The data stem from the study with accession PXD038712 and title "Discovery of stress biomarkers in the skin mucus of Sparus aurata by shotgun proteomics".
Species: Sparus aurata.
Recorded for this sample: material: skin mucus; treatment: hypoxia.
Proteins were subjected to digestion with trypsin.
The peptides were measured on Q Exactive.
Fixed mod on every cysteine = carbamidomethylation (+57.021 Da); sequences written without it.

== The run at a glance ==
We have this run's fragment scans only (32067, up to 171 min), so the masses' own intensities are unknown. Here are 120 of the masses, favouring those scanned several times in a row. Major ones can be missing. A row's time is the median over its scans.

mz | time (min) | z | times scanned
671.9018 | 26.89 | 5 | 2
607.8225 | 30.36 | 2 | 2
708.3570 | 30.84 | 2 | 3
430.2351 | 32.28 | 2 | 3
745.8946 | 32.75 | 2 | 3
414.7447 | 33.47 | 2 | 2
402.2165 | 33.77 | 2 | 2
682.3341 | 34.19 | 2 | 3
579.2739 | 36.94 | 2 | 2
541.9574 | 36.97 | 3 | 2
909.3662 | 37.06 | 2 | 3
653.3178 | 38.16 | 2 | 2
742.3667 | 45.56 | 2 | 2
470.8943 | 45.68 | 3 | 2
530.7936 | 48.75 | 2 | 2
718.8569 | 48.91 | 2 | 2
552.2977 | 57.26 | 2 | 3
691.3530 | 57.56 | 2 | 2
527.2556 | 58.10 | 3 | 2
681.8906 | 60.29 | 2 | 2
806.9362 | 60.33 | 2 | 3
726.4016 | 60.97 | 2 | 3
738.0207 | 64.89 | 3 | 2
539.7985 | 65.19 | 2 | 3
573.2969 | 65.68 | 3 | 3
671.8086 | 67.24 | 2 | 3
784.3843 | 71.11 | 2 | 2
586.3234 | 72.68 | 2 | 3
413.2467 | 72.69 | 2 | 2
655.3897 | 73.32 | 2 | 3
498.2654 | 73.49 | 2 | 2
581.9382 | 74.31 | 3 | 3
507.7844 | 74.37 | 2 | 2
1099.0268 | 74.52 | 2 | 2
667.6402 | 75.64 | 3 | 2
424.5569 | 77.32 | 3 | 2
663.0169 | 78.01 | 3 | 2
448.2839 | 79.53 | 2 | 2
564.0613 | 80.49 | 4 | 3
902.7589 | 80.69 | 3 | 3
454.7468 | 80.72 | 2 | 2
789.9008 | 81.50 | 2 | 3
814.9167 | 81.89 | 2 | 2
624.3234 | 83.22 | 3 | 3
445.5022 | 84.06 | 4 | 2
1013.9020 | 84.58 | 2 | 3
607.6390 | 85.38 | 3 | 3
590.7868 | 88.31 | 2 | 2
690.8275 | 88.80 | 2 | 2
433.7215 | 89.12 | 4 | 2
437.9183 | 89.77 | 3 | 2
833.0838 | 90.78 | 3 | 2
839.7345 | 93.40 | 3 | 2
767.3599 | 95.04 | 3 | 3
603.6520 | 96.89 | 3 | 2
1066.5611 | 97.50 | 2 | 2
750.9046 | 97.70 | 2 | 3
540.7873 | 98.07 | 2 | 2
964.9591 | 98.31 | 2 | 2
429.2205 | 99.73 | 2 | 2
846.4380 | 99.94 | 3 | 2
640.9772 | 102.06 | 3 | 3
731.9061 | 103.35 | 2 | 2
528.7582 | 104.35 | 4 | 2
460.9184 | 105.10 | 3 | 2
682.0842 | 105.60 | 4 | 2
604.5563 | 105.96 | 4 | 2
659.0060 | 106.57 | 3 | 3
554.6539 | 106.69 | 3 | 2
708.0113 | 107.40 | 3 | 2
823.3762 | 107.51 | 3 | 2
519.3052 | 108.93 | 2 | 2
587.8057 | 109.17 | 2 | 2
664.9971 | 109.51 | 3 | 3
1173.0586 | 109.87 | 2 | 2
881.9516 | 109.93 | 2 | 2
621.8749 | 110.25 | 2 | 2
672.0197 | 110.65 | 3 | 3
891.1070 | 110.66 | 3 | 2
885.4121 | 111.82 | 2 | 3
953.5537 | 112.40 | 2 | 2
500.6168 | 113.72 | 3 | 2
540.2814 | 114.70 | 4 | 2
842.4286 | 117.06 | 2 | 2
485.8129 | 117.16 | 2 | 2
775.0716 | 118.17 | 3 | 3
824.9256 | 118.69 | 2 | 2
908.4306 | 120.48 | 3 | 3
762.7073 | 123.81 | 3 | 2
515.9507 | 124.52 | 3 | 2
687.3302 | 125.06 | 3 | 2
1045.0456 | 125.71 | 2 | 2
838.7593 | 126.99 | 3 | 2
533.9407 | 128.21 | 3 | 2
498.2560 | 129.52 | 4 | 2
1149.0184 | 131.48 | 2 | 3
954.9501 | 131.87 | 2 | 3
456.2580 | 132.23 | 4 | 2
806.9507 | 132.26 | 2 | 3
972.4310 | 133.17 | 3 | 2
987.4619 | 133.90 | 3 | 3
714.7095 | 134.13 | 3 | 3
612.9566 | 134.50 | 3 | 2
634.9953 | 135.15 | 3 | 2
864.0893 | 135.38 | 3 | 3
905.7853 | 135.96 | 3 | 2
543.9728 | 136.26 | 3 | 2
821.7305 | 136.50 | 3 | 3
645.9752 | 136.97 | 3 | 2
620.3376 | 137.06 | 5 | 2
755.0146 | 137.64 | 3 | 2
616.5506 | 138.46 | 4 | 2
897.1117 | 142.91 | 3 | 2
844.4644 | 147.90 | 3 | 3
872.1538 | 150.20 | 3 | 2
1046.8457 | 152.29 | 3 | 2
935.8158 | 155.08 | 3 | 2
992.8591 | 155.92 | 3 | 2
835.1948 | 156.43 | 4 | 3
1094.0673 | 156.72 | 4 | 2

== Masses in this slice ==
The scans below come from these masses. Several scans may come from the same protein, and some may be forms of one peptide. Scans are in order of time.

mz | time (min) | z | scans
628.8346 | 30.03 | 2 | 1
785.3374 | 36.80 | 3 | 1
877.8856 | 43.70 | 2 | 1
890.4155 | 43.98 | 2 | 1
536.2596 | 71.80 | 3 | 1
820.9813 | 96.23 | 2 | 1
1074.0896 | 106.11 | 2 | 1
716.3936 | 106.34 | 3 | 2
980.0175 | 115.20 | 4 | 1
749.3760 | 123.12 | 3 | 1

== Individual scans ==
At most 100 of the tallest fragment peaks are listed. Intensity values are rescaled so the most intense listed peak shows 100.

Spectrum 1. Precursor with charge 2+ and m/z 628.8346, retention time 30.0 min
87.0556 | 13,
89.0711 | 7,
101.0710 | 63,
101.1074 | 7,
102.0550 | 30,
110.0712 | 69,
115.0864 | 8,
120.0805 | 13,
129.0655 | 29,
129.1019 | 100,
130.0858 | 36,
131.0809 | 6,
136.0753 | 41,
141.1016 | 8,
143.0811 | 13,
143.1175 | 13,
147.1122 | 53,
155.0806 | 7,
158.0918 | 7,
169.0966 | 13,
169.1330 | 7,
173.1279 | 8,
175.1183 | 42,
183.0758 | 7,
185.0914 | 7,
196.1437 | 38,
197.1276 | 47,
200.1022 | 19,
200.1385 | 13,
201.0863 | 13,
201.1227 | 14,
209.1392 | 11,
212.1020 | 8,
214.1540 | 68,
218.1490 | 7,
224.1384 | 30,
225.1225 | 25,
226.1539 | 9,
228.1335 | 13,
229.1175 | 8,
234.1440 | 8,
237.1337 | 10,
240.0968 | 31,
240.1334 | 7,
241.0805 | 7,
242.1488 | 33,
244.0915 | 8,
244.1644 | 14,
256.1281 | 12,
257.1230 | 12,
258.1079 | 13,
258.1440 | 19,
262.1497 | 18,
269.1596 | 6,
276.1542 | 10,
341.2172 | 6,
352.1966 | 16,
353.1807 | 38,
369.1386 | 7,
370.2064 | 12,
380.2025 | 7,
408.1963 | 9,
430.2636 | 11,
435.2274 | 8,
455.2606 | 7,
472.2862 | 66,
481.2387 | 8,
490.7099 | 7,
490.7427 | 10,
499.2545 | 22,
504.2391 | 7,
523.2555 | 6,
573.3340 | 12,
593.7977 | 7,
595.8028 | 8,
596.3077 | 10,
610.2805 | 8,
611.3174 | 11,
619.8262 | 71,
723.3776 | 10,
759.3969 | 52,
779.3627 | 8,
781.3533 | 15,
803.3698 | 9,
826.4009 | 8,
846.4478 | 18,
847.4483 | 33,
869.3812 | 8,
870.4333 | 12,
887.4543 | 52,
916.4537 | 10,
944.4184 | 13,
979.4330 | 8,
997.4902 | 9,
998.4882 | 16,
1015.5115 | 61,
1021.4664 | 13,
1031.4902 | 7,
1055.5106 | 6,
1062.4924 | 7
Proposed peptide: QIQQEGTPLSR (99%)
Source protein: NOC2-like nucleolar associated transcriptional repressor (NOC2L, A0A671TZ81)
Ion assignments:
mz,ion
101.0710,a1
102.0550,immonium E
158.0918,y1-NH3
173.1279,int LS-CO
175.1183,y1
201.1227,int LS
214.1540,a2
224.1384,b2-H2O
225.1225,b2-NH3
240.0968,int QE-H2O
242.1488,b2
256.1281,int GTP
257.1230,int QQ
258.1079,int QE
262.1497,y2
352.1966,b3-H2O
353.1807,b3-NH3
370.2064,b3
380.2025,y7²⁺
435.2274,y8-H2O²⁺
455.2606,y4-NH3
472.2862,y4
481.2387,b4-NH3
499.2545,y9-H2O²⁺
573.3340,y5
610.2805,b5-NH3
619.8262,parent-H2O²⁺
759.3969,y7
870.4333,y8-NH3
887.4543,y8
998.4882,y9-NH3
1015.5115,y9

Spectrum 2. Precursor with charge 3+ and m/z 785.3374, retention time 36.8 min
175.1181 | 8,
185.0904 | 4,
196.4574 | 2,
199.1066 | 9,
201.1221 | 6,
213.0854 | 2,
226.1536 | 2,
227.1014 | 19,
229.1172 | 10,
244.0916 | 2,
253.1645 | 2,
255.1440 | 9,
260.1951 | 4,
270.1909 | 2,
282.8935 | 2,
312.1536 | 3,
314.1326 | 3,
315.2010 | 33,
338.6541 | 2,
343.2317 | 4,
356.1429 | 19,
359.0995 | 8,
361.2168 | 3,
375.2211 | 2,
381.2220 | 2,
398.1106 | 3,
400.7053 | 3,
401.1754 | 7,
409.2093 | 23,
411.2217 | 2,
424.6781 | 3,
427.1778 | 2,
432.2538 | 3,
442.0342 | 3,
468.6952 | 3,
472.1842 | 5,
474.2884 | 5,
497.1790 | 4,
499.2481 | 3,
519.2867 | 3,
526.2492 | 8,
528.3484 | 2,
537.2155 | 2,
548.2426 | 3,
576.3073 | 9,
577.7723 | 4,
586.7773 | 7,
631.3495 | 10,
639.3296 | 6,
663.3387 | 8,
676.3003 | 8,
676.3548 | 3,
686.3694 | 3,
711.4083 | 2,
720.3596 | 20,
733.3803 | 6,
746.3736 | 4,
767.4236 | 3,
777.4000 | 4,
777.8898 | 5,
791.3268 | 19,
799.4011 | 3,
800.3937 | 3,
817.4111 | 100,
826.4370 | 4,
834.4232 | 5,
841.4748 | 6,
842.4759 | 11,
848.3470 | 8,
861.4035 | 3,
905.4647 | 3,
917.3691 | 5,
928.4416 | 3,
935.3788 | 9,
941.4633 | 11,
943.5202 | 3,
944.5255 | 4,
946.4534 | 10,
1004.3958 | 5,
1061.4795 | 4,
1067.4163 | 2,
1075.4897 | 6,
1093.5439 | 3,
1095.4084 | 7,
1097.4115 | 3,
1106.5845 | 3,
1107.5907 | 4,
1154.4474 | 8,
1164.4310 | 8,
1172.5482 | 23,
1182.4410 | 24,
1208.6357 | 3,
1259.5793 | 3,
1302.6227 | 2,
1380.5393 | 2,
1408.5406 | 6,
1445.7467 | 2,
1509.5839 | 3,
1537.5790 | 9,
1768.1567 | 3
Proposed peptide: REDFQDGSCSPEEPGSGSASVR (99%)
Source protein: EMAP like 3 (EML3, A0A671X4D2)
Ion assignments:
mz,ion
175.1181,y1
185.0904,int SP
199.1066,int PE-CO
227.1014,int PE
244.0916,int QD
314.1326,int SPE
338.6541,b5²⁺
356.1429,int PEE
361.2168,y3
401.1754,b3
409.2093,y9²⁺
424.6781,b7²⁺
432.2538,y4
519.2867,y5
548.2426,b4
576.3073,y6
577.7723,y12-H2O²⁺
586.7773,y12²⁺
663.3387,y7
676.3003,b5
720.3596,y8
791.3268,b6
799.4011,y9-H2O
817.4111,y9
848.3470,b7
917.3691,b8-H2O
928.4416,y10-H2O
935.3788,b8
946.4534,y10
1067.4163,a9
1075.4897,y11
1095.4084,b9
1154.4474,a10
1164.4310,b10-H2O
1172.5482,y12
1182.4410,b10
1259.5793,y13
1380.5393,a12
1408.5406,b12
1509.5839,a13
1537.5790,b13

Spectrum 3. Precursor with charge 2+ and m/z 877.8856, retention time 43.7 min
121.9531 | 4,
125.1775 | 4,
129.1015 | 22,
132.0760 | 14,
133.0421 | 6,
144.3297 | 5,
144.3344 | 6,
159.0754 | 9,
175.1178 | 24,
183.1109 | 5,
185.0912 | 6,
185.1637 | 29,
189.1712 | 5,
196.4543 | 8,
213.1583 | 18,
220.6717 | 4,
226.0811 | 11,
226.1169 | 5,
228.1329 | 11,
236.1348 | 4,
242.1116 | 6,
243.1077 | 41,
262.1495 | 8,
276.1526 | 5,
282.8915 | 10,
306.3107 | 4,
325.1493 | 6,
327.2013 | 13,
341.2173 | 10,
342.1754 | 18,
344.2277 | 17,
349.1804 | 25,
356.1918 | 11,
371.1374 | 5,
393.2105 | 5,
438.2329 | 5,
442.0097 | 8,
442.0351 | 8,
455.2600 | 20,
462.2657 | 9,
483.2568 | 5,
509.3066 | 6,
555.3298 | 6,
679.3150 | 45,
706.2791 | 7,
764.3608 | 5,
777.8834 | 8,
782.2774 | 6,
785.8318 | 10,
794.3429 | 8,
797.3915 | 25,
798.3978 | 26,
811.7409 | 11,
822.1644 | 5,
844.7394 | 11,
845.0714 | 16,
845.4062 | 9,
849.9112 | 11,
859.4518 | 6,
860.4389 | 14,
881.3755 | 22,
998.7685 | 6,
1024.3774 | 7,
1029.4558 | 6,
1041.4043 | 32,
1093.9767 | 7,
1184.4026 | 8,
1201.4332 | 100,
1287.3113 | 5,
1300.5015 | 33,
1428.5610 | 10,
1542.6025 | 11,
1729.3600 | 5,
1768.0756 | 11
Proposed peptide: VLNQVCCSDGCISSR (99%)
Source protein: EMAP like 3 (EML3, A0A671X4D2)
Ion assignments:
mz,ion
133.0421,immonium C(cam)
175.1178,y1
185.1637,a2
213.1583,b2
228.1329,int LN
243.1077,int NQ
262.1495,y2
327.2013,b3
342.1754,int NQV
349.1804,y3
356.1918,int LNQ
438.2329,b4-NH3
455.2600,b4
462.2657,y4
679.3150,y6
794.3429,y7
881.3755,y8
1024.3774,y9-NH3
1041.4043,y9
1184.4026,y10-NH3
1201.4332,y10
1300.5015,y11
1428.5610,y12
1542.6025,y13

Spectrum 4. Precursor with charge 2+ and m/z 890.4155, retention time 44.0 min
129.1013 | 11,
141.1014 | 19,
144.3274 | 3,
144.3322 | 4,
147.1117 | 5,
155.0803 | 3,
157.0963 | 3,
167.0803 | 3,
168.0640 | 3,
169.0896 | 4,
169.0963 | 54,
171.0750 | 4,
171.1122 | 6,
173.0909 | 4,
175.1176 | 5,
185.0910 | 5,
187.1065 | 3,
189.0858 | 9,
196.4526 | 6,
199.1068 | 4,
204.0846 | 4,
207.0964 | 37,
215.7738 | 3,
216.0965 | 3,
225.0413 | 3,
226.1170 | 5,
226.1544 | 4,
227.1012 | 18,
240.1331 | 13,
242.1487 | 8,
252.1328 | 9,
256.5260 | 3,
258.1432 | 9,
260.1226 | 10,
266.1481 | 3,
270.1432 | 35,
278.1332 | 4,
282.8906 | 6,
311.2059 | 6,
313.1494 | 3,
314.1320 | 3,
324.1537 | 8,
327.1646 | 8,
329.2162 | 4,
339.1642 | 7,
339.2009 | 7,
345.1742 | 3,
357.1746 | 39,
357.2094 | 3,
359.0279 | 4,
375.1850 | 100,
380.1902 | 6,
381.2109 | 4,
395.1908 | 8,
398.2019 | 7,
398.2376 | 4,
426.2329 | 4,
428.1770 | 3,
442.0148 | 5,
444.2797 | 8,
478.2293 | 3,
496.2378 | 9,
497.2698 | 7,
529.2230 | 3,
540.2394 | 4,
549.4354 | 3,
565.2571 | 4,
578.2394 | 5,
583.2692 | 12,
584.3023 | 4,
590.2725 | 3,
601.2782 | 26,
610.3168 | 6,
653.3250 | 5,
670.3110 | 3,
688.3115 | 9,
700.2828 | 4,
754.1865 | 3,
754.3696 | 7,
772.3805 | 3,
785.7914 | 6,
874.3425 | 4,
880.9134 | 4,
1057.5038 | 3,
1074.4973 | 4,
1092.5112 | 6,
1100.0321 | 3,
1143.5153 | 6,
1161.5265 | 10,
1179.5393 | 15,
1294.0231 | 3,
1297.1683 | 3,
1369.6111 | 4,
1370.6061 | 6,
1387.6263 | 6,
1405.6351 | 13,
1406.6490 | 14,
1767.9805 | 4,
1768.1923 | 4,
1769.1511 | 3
Proposed peptide: LGSVSASSTSTNSPEPATS (90%)
Source protein: EMAP like 3 (EML3, A0A671X4D2)
Ion assignments:
mz,ion
141.1014,int PA-CO
155.0803,int AT-H2O
157.0963,int SP-CO
167.0803,int SP-H2O
169.0963,int PA
171.1122,b2
173.0909,int AT
185.0910,int SP
187.1065,int SV
189.0858,y2-H2O
199.1068,int PE-CO
207.0964,y2
216.0965,int TN
227.1012,int PE
240.1331,b3-H2O
252.1328,int PAT-H2O
258.1432,b3
260.1226,y3-H2O
270.1432,int PAT
278.1332,y3
314.1320,int SPE
324.1537,int PEP
329.2162,a4
339.2009,b4-H2O
345.1742,int SVSA
357.1746,y4-H2O
357.2094,b4
375.1850,y4
395.1908,int PEPA
426.2329,b5-H2O
428.1770,int NSPE
496.2378,int PEPAT
497.2698,b6-H2O
583.2692,y6-H2O
584.3023,b7-H2O
601.2782,y6
688.3115,y7
772.3805,b9-H2O
1074.4973,b12-H2O
1092.5112,b12
1161.5265,b13-H2O
1179.5393,b13
1387.6263,b15-H2O
1405.6351,b15
1406.6490,b15 13C

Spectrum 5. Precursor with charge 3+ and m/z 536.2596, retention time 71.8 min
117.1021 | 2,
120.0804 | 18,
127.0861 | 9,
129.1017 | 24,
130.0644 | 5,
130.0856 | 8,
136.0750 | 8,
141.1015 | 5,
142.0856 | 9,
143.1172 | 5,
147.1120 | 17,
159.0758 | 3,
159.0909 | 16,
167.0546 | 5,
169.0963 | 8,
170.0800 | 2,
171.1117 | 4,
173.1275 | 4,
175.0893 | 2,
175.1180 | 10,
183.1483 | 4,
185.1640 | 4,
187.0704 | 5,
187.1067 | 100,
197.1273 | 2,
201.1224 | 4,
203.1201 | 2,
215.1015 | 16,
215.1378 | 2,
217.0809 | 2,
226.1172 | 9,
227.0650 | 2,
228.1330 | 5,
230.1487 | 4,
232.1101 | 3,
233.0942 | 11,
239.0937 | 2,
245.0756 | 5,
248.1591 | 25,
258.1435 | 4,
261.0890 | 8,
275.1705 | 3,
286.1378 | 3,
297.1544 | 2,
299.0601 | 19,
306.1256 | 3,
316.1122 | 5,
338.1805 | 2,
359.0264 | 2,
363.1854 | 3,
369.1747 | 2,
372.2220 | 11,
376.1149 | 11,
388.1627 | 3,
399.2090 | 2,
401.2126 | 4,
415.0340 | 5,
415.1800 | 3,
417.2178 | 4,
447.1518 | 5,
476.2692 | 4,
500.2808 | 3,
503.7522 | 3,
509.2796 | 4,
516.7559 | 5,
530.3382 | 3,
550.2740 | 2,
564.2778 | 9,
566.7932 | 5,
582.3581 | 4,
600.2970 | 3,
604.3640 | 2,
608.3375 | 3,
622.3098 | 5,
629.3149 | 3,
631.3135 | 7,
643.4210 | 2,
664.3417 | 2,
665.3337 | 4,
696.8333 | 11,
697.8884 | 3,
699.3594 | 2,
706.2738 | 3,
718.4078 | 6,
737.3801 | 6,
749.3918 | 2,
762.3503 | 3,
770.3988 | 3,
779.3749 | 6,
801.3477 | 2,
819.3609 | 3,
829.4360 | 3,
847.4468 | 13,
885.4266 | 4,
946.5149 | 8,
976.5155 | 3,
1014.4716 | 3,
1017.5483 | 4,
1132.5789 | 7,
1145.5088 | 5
Proposed peptide: DVMEDAVENKLDTK (99%)
Source protein: Syntaxin binding protein 3 (STXBP3, A0A671TQL4)
Ion assignments:
mz,ion
129.1017,y1-H2O
130.0856,y1-NH3
143.1172,int AV-CO
147.1120,y1
159.0758,int DA-CO
171.1117,int AV
187.0704,int DA
187.1067,a2
215.1015,b2
217.0809,int DT
227.0650,int ED-H2O
230.1487,y2-H2O
233.0942,int ME-CO
245.0756,int ED
248.1591,y2
261.0890,int ME
286.1378,int DAV
316.1122,int EDA
363.1854,y3
376.1149,int MED
415.1800,int EDAV
447.1518,int MEDA
476.2692,y4
509.2796,y9²⁺
566.7932,y10²⁺
604.3640,y5
622.3098,y11-H2O²⁺
631.3135,y11²⁺
696.8333,y12²⁺
718.4078,y6
829.4360,y7-H2O
847.4468,y7
946.5149,y8
1017.5483,y9
1132.5789,y10

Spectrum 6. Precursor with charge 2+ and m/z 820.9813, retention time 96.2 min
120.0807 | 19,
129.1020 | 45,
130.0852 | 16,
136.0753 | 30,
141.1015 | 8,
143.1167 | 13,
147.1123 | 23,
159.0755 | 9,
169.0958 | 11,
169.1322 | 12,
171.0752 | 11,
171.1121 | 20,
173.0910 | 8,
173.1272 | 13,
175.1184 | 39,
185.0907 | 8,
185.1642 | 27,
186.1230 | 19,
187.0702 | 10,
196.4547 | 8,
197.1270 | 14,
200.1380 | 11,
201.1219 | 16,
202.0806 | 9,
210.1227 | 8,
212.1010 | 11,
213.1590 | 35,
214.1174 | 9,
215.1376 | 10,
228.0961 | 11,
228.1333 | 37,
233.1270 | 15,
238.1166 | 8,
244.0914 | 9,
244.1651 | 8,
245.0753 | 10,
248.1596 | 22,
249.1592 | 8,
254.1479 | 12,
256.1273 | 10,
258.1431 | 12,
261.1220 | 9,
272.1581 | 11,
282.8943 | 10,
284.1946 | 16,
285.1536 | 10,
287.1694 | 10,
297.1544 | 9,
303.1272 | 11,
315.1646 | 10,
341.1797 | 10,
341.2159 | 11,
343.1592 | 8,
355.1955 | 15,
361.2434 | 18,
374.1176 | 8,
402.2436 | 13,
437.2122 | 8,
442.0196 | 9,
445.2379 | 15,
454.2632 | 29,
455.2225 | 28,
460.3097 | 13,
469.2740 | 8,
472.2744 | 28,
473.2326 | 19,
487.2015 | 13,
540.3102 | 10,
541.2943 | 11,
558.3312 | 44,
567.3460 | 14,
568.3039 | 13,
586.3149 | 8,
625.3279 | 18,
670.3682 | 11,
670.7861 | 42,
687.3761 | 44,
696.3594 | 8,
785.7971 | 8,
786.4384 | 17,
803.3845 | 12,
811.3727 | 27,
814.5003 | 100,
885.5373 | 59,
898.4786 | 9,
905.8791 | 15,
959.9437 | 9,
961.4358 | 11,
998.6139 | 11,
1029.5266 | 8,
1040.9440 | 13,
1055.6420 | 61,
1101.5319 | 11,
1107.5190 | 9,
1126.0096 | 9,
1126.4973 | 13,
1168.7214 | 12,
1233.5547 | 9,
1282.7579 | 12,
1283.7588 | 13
Proposed peptide: IGTSGGIGLAPGTVVITK (99%)
Source protein: Uridine phosphorylase (UPP1, A0A671WV08)
Ion assignments:
mz,ion
129.1020,y1-H2O
130.0852,y1-NH3
143.1167,a2
147.1123,y1
171.1121,b2
202.0806,int SGG
228.1333,int GGI
238.1166,int PGT-H2O
244.1651,a3
248.1596,y2
254.1479,b3-H2O
256.1273,int PGT
258.1431,int GTV
272.1581,b3
284.1946,int IGL
285.1536,int GGIG
303.1272,int GTSG
315.1646,int SGGI
341.1797,b4-H2O
341.2159,int GIGL
355.1955,int PGTV
361.2434,y3
445.2379,a6
454.2632,int PGTVV
455.2225,b6-H2O
460.3097,y4
473.2326,b6
567.3460,int PGTVVI
568.3039,b7-H2O
586.3149,b7
625.3279,b8-H2O
814.5003,y8
885.5373,y9
998.6139,y10
1055.6420,y11
1168.7214,y12
1282.7579,y14
1283.7588,y14 13C

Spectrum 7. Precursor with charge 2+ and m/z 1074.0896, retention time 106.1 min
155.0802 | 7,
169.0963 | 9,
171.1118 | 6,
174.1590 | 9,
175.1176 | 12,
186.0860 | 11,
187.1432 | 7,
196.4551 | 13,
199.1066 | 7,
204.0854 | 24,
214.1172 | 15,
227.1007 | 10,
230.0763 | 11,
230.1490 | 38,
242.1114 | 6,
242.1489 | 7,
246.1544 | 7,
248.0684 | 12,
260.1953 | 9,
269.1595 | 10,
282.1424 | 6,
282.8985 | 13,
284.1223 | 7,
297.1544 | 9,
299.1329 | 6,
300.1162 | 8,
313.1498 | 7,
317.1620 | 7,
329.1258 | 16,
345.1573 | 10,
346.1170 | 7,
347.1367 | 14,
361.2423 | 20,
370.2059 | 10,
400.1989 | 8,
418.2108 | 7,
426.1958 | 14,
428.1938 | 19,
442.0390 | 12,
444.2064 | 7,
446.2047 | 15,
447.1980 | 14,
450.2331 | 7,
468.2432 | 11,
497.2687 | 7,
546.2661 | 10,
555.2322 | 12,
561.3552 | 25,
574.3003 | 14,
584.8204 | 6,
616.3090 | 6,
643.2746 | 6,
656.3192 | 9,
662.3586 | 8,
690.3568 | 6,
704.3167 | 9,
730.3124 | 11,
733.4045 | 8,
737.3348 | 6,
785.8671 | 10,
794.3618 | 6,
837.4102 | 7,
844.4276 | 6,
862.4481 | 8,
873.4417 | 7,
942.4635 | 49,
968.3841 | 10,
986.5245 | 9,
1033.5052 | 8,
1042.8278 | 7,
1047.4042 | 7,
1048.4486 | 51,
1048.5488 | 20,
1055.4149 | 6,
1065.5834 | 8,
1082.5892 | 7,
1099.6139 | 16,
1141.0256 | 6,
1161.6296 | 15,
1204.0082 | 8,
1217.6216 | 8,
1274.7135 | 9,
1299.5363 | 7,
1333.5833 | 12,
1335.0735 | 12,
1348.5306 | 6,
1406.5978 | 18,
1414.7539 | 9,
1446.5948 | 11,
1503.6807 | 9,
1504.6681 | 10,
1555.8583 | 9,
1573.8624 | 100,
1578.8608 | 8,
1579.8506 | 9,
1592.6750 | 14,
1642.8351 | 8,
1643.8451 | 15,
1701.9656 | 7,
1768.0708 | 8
Proposed peptide: VGGMTKPTTLISVEGDTVTLK (99%)
Source protein: Cellular retinoic acid-binding protein 1 (H-FABP, M9P0N9)
Ion assignments:
mz,ion
214.1172,b3
260.1953,y2
317.1620,a4
345.1573,b4
347.1367,int GGMT
361.2423,y3
418.2108,a5
428.1938,b5-H2O
446.2047,b5
561.3552,y5
574.3003,b6
584.8204,b12-H2O²⁺
733.4045,y7
844.4276,b17²⁺
862.4481,y8
873.4417,b9
986.5245,b10
1048.5488,y10
1082.5892,b11-NH3
1099.6139,b11
1161.6296,y11
1274.7135,y12
1414.7539,b14
1555.8583,y15-H2O
1573.8624,y15
1701.9656,y16

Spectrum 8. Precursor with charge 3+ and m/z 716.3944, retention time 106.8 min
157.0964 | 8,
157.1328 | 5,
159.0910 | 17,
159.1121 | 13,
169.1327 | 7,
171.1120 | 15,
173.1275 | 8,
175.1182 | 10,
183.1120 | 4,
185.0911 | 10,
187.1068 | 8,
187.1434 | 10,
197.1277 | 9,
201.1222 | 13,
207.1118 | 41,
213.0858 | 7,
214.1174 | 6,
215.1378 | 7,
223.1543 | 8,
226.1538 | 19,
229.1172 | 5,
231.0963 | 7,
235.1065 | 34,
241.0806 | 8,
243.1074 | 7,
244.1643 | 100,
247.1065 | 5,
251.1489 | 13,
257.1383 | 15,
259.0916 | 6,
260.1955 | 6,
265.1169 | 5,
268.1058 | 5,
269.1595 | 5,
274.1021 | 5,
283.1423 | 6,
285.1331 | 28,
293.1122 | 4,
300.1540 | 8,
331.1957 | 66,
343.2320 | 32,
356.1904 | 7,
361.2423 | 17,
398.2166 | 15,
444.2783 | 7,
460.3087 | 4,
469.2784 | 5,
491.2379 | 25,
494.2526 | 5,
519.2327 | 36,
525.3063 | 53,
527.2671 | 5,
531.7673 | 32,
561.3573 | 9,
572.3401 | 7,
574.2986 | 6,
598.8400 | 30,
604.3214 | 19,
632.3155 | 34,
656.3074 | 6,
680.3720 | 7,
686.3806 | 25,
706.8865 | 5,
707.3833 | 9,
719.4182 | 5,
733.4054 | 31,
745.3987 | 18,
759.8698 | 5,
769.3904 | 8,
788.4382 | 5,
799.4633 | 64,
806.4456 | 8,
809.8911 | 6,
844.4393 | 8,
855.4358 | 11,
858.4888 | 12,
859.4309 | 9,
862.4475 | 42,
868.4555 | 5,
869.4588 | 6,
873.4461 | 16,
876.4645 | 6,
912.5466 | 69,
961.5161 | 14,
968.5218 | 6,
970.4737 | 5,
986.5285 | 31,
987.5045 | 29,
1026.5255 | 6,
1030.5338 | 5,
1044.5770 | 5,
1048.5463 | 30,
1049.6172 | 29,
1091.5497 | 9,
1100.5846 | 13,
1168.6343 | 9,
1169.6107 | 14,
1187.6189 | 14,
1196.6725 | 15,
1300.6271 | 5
Same neutral mass as scan 7, in a different charge state. Recurring here: that scan's b9, b10, y2, y3, y5, y7, y8 and y10.
Proposed peptide: VGGMTKPTTLISVEGDTVTLK (99%)
Source protein: Cellular retinoic acid-binding protein 1 (H-FABP, M9P0N9)
Ion assignments:
mz,ion
157.0964,b2
214.1174,b3
260.1955,y2
343.2320,y3-H2O
361.2423,y3
460.3087,y4
561.3573,y5
574.2986,b6
733.4054,y7
855.4358,b9-H2O
862.4475,y8
873.4461,b9
961.5161,y9
968.5218,b10-H2O
986.5285,b10
1030.5338,y10-H2O
1048.5463,y10
1168.6343,b12-H2O
1169.6107,b12-NH3
Likely interfering peptide: AYFHLLNQISPK, 2+, precursor 715.89. Ions: b2 235.1065, y2 244.1643, y3 331.1957, y4 444.2783, b4 519.2327, y5 572.3401, b5 632.3155, y6 686.3806, b6 745.3987, y7 799.4633, y8 912.5466, b8 987.5045, b9 1100.5846, b10 1187.6189, y10 1196.6725

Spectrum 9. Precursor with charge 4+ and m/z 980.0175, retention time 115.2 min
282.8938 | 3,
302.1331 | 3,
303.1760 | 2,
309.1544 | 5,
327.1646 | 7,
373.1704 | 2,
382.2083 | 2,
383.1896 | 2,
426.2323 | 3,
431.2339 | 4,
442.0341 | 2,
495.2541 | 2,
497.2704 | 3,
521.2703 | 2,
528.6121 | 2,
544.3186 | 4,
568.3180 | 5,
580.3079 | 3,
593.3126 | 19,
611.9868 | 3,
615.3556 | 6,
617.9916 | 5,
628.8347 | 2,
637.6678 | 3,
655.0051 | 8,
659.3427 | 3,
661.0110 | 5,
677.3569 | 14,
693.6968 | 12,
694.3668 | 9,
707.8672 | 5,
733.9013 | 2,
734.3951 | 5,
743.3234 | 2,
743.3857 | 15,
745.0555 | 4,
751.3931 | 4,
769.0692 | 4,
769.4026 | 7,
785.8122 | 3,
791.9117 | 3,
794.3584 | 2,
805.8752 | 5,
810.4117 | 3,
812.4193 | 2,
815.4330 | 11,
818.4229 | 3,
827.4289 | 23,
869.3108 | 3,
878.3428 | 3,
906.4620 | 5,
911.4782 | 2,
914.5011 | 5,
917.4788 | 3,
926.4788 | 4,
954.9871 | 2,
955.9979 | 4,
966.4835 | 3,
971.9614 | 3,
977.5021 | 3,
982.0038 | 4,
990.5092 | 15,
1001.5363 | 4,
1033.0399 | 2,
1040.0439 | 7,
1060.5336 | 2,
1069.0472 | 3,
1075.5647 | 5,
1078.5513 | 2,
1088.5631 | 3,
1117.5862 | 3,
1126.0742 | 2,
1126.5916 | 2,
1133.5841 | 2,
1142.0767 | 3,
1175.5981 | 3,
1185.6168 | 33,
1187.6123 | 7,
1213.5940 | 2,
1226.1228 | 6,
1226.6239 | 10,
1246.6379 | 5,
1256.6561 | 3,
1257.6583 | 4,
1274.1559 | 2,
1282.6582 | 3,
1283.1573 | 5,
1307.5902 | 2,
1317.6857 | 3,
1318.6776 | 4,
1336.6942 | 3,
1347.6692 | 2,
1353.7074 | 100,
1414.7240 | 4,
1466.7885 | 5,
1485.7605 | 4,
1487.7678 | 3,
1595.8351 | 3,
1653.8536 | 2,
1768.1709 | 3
Proposed peptide: APPPPQSSSKPTAPAAPAPTQVATAELPAPSSVAEALQQR (98%)
Source protein: Coiled-coil and C2 domain-containing protein 1B (CC2D1A, A0A671TIV2)
Ion assignments:
mz,ion
302.1331,int TAE
303.1760,y2
309.1544,int PTQ-H2O
327.1646,int PTQ
373.1704,int ATAE
426.2323,int PTQV
431.2339,y3
495.2541,int PAPTQ
497.2704,int PTQVA
544.3186,y4
593.3126,y11²⁺
615.3556,y5
628.8347,y12²⁺
677.3569,y13²⁺
707.8672,b15²⁺
733.9013,y14²⁺
743.3857,b16²⁺
791.9117,b17²⁺
815.4330,y7
818.4229,b18-H2O²⁺
827.4289,b18²⁺
914.5011,y8
917.4788,b20-H2O²⁺
926.4788,b20²⁺
977.5021,b10
982.0038,b21-NH3²⁺
990.5092,b21²⁺
1001.5363,y9
1040.0439,b22²⁺
1075.5647,b23²⁺
1088.5631,y10
1175.5981,b12
1185.6168,y11
1226.1228,b26²⁺
1226.6239,b26²⁺ 13C
1246.6379,b13
1256.6561,y12
1257.6583,y12 13C
1274.1559,b27-NH3²⁺
1282.6582,b27²⁺
1283.1573,b27²⁺ 13C
1353.7074,y13
1414.7240,b15
1466.7885,y14
1485.7605,b16
1595.8351,y15
1653.8536,b18

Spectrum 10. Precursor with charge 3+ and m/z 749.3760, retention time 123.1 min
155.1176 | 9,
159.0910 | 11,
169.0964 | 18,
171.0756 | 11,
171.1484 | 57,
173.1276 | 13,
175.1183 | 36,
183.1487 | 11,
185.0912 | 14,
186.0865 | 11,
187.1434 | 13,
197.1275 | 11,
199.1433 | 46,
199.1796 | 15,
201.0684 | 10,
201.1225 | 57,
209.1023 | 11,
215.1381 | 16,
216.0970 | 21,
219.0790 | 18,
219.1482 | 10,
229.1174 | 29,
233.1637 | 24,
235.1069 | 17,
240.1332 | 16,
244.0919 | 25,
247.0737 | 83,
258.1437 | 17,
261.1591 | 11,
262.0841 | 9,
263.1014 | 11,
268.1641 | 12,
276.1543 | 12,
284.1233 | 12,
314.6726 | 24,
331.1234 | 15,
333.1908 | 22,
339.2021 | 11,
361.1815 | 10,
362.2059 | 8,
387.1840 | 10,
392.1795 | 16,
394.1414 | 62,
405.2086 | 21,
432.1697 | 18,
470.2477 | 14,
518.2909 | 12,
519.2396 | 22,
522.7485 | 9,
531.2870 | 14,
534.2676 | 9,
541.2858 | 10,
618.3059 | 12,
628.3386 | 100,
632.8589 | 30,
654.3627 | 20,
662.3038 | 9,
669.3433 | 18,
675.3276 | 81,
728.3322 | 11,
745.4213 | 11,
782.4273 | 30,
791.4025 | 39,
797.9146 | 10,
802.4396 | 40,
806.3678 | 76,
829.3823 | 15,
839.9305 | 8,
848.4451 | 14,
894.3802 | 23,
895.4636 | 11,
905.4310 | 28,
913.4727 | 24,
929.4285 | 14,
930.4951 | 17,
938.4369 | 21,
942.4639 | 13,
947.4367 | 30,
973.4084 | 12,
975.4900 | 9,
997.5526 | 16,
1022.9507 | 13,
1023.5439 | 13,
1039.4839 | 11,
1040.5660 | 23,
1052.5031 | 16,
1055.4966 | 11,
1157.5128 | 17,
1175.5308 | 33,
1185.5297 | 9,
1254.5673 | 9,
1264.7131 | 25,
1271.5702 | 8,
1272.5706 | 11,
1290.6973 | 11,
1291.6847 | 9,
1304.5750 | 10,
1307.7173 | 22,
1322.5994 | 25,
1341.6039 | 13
Proposed peptide: AHEGSVFTLCTLQGGGLLSGGGK (90%)
Source protein: EMAP like 3 (EML3, A0A671X4D2)
Ion assignments:
mz,ion
209.1023,b2
405.2086,y5
518.2909,y6
728.3322,b7
745.4213,y9
802.4396,y10
829.3823,b8
913.4727,y11-NH3
930.4951,y11
942.4639,b9
1185.5297,b11-H2O

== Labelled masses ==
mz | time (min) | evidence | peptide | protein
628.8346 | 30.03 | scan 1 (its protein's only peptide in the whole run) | QIQQEGTPLSR | NOC2L (rests on one peptide)
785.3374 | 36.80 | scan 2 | REDFQDGSCSPEEPGSGSASVR | EML3
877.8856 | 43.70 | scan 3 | VLNQVCCSDGCISSR | EML3
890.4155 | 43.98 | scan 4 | LGSVSASSTSTNSPEPATS | EML3
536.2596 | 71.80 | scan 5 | DVMEDAVENKLDTK | STXBP3
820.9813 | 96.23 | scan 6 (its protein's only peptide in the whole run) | IGTSGGIGLAPGTVVITK | UPP1 (rests on one peptide)
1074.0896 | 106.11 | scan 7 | VGGMTKPTTLISVEGDTVTLK | H-FABP
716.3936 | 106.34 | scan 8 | VGGMTKPTTLISVEGDTVTLK | H-FABP
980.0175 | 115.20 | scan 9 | APPPPQSSSKPTAPAAPAPTQVATAELPAPSSVAEALQQR | CC2D1A
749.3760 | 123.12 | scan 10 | AHEGSVFTLCTLQGGGLLSGGGK | EML3

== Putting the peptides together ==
- Scans 2, 3, 4 and 10: 4 peptides of EMAP like 3 (EML3, A0A671X4D2). These scans cover residues 75-89, 228-249, 616-638 and 985-1003 of its 1003 residues.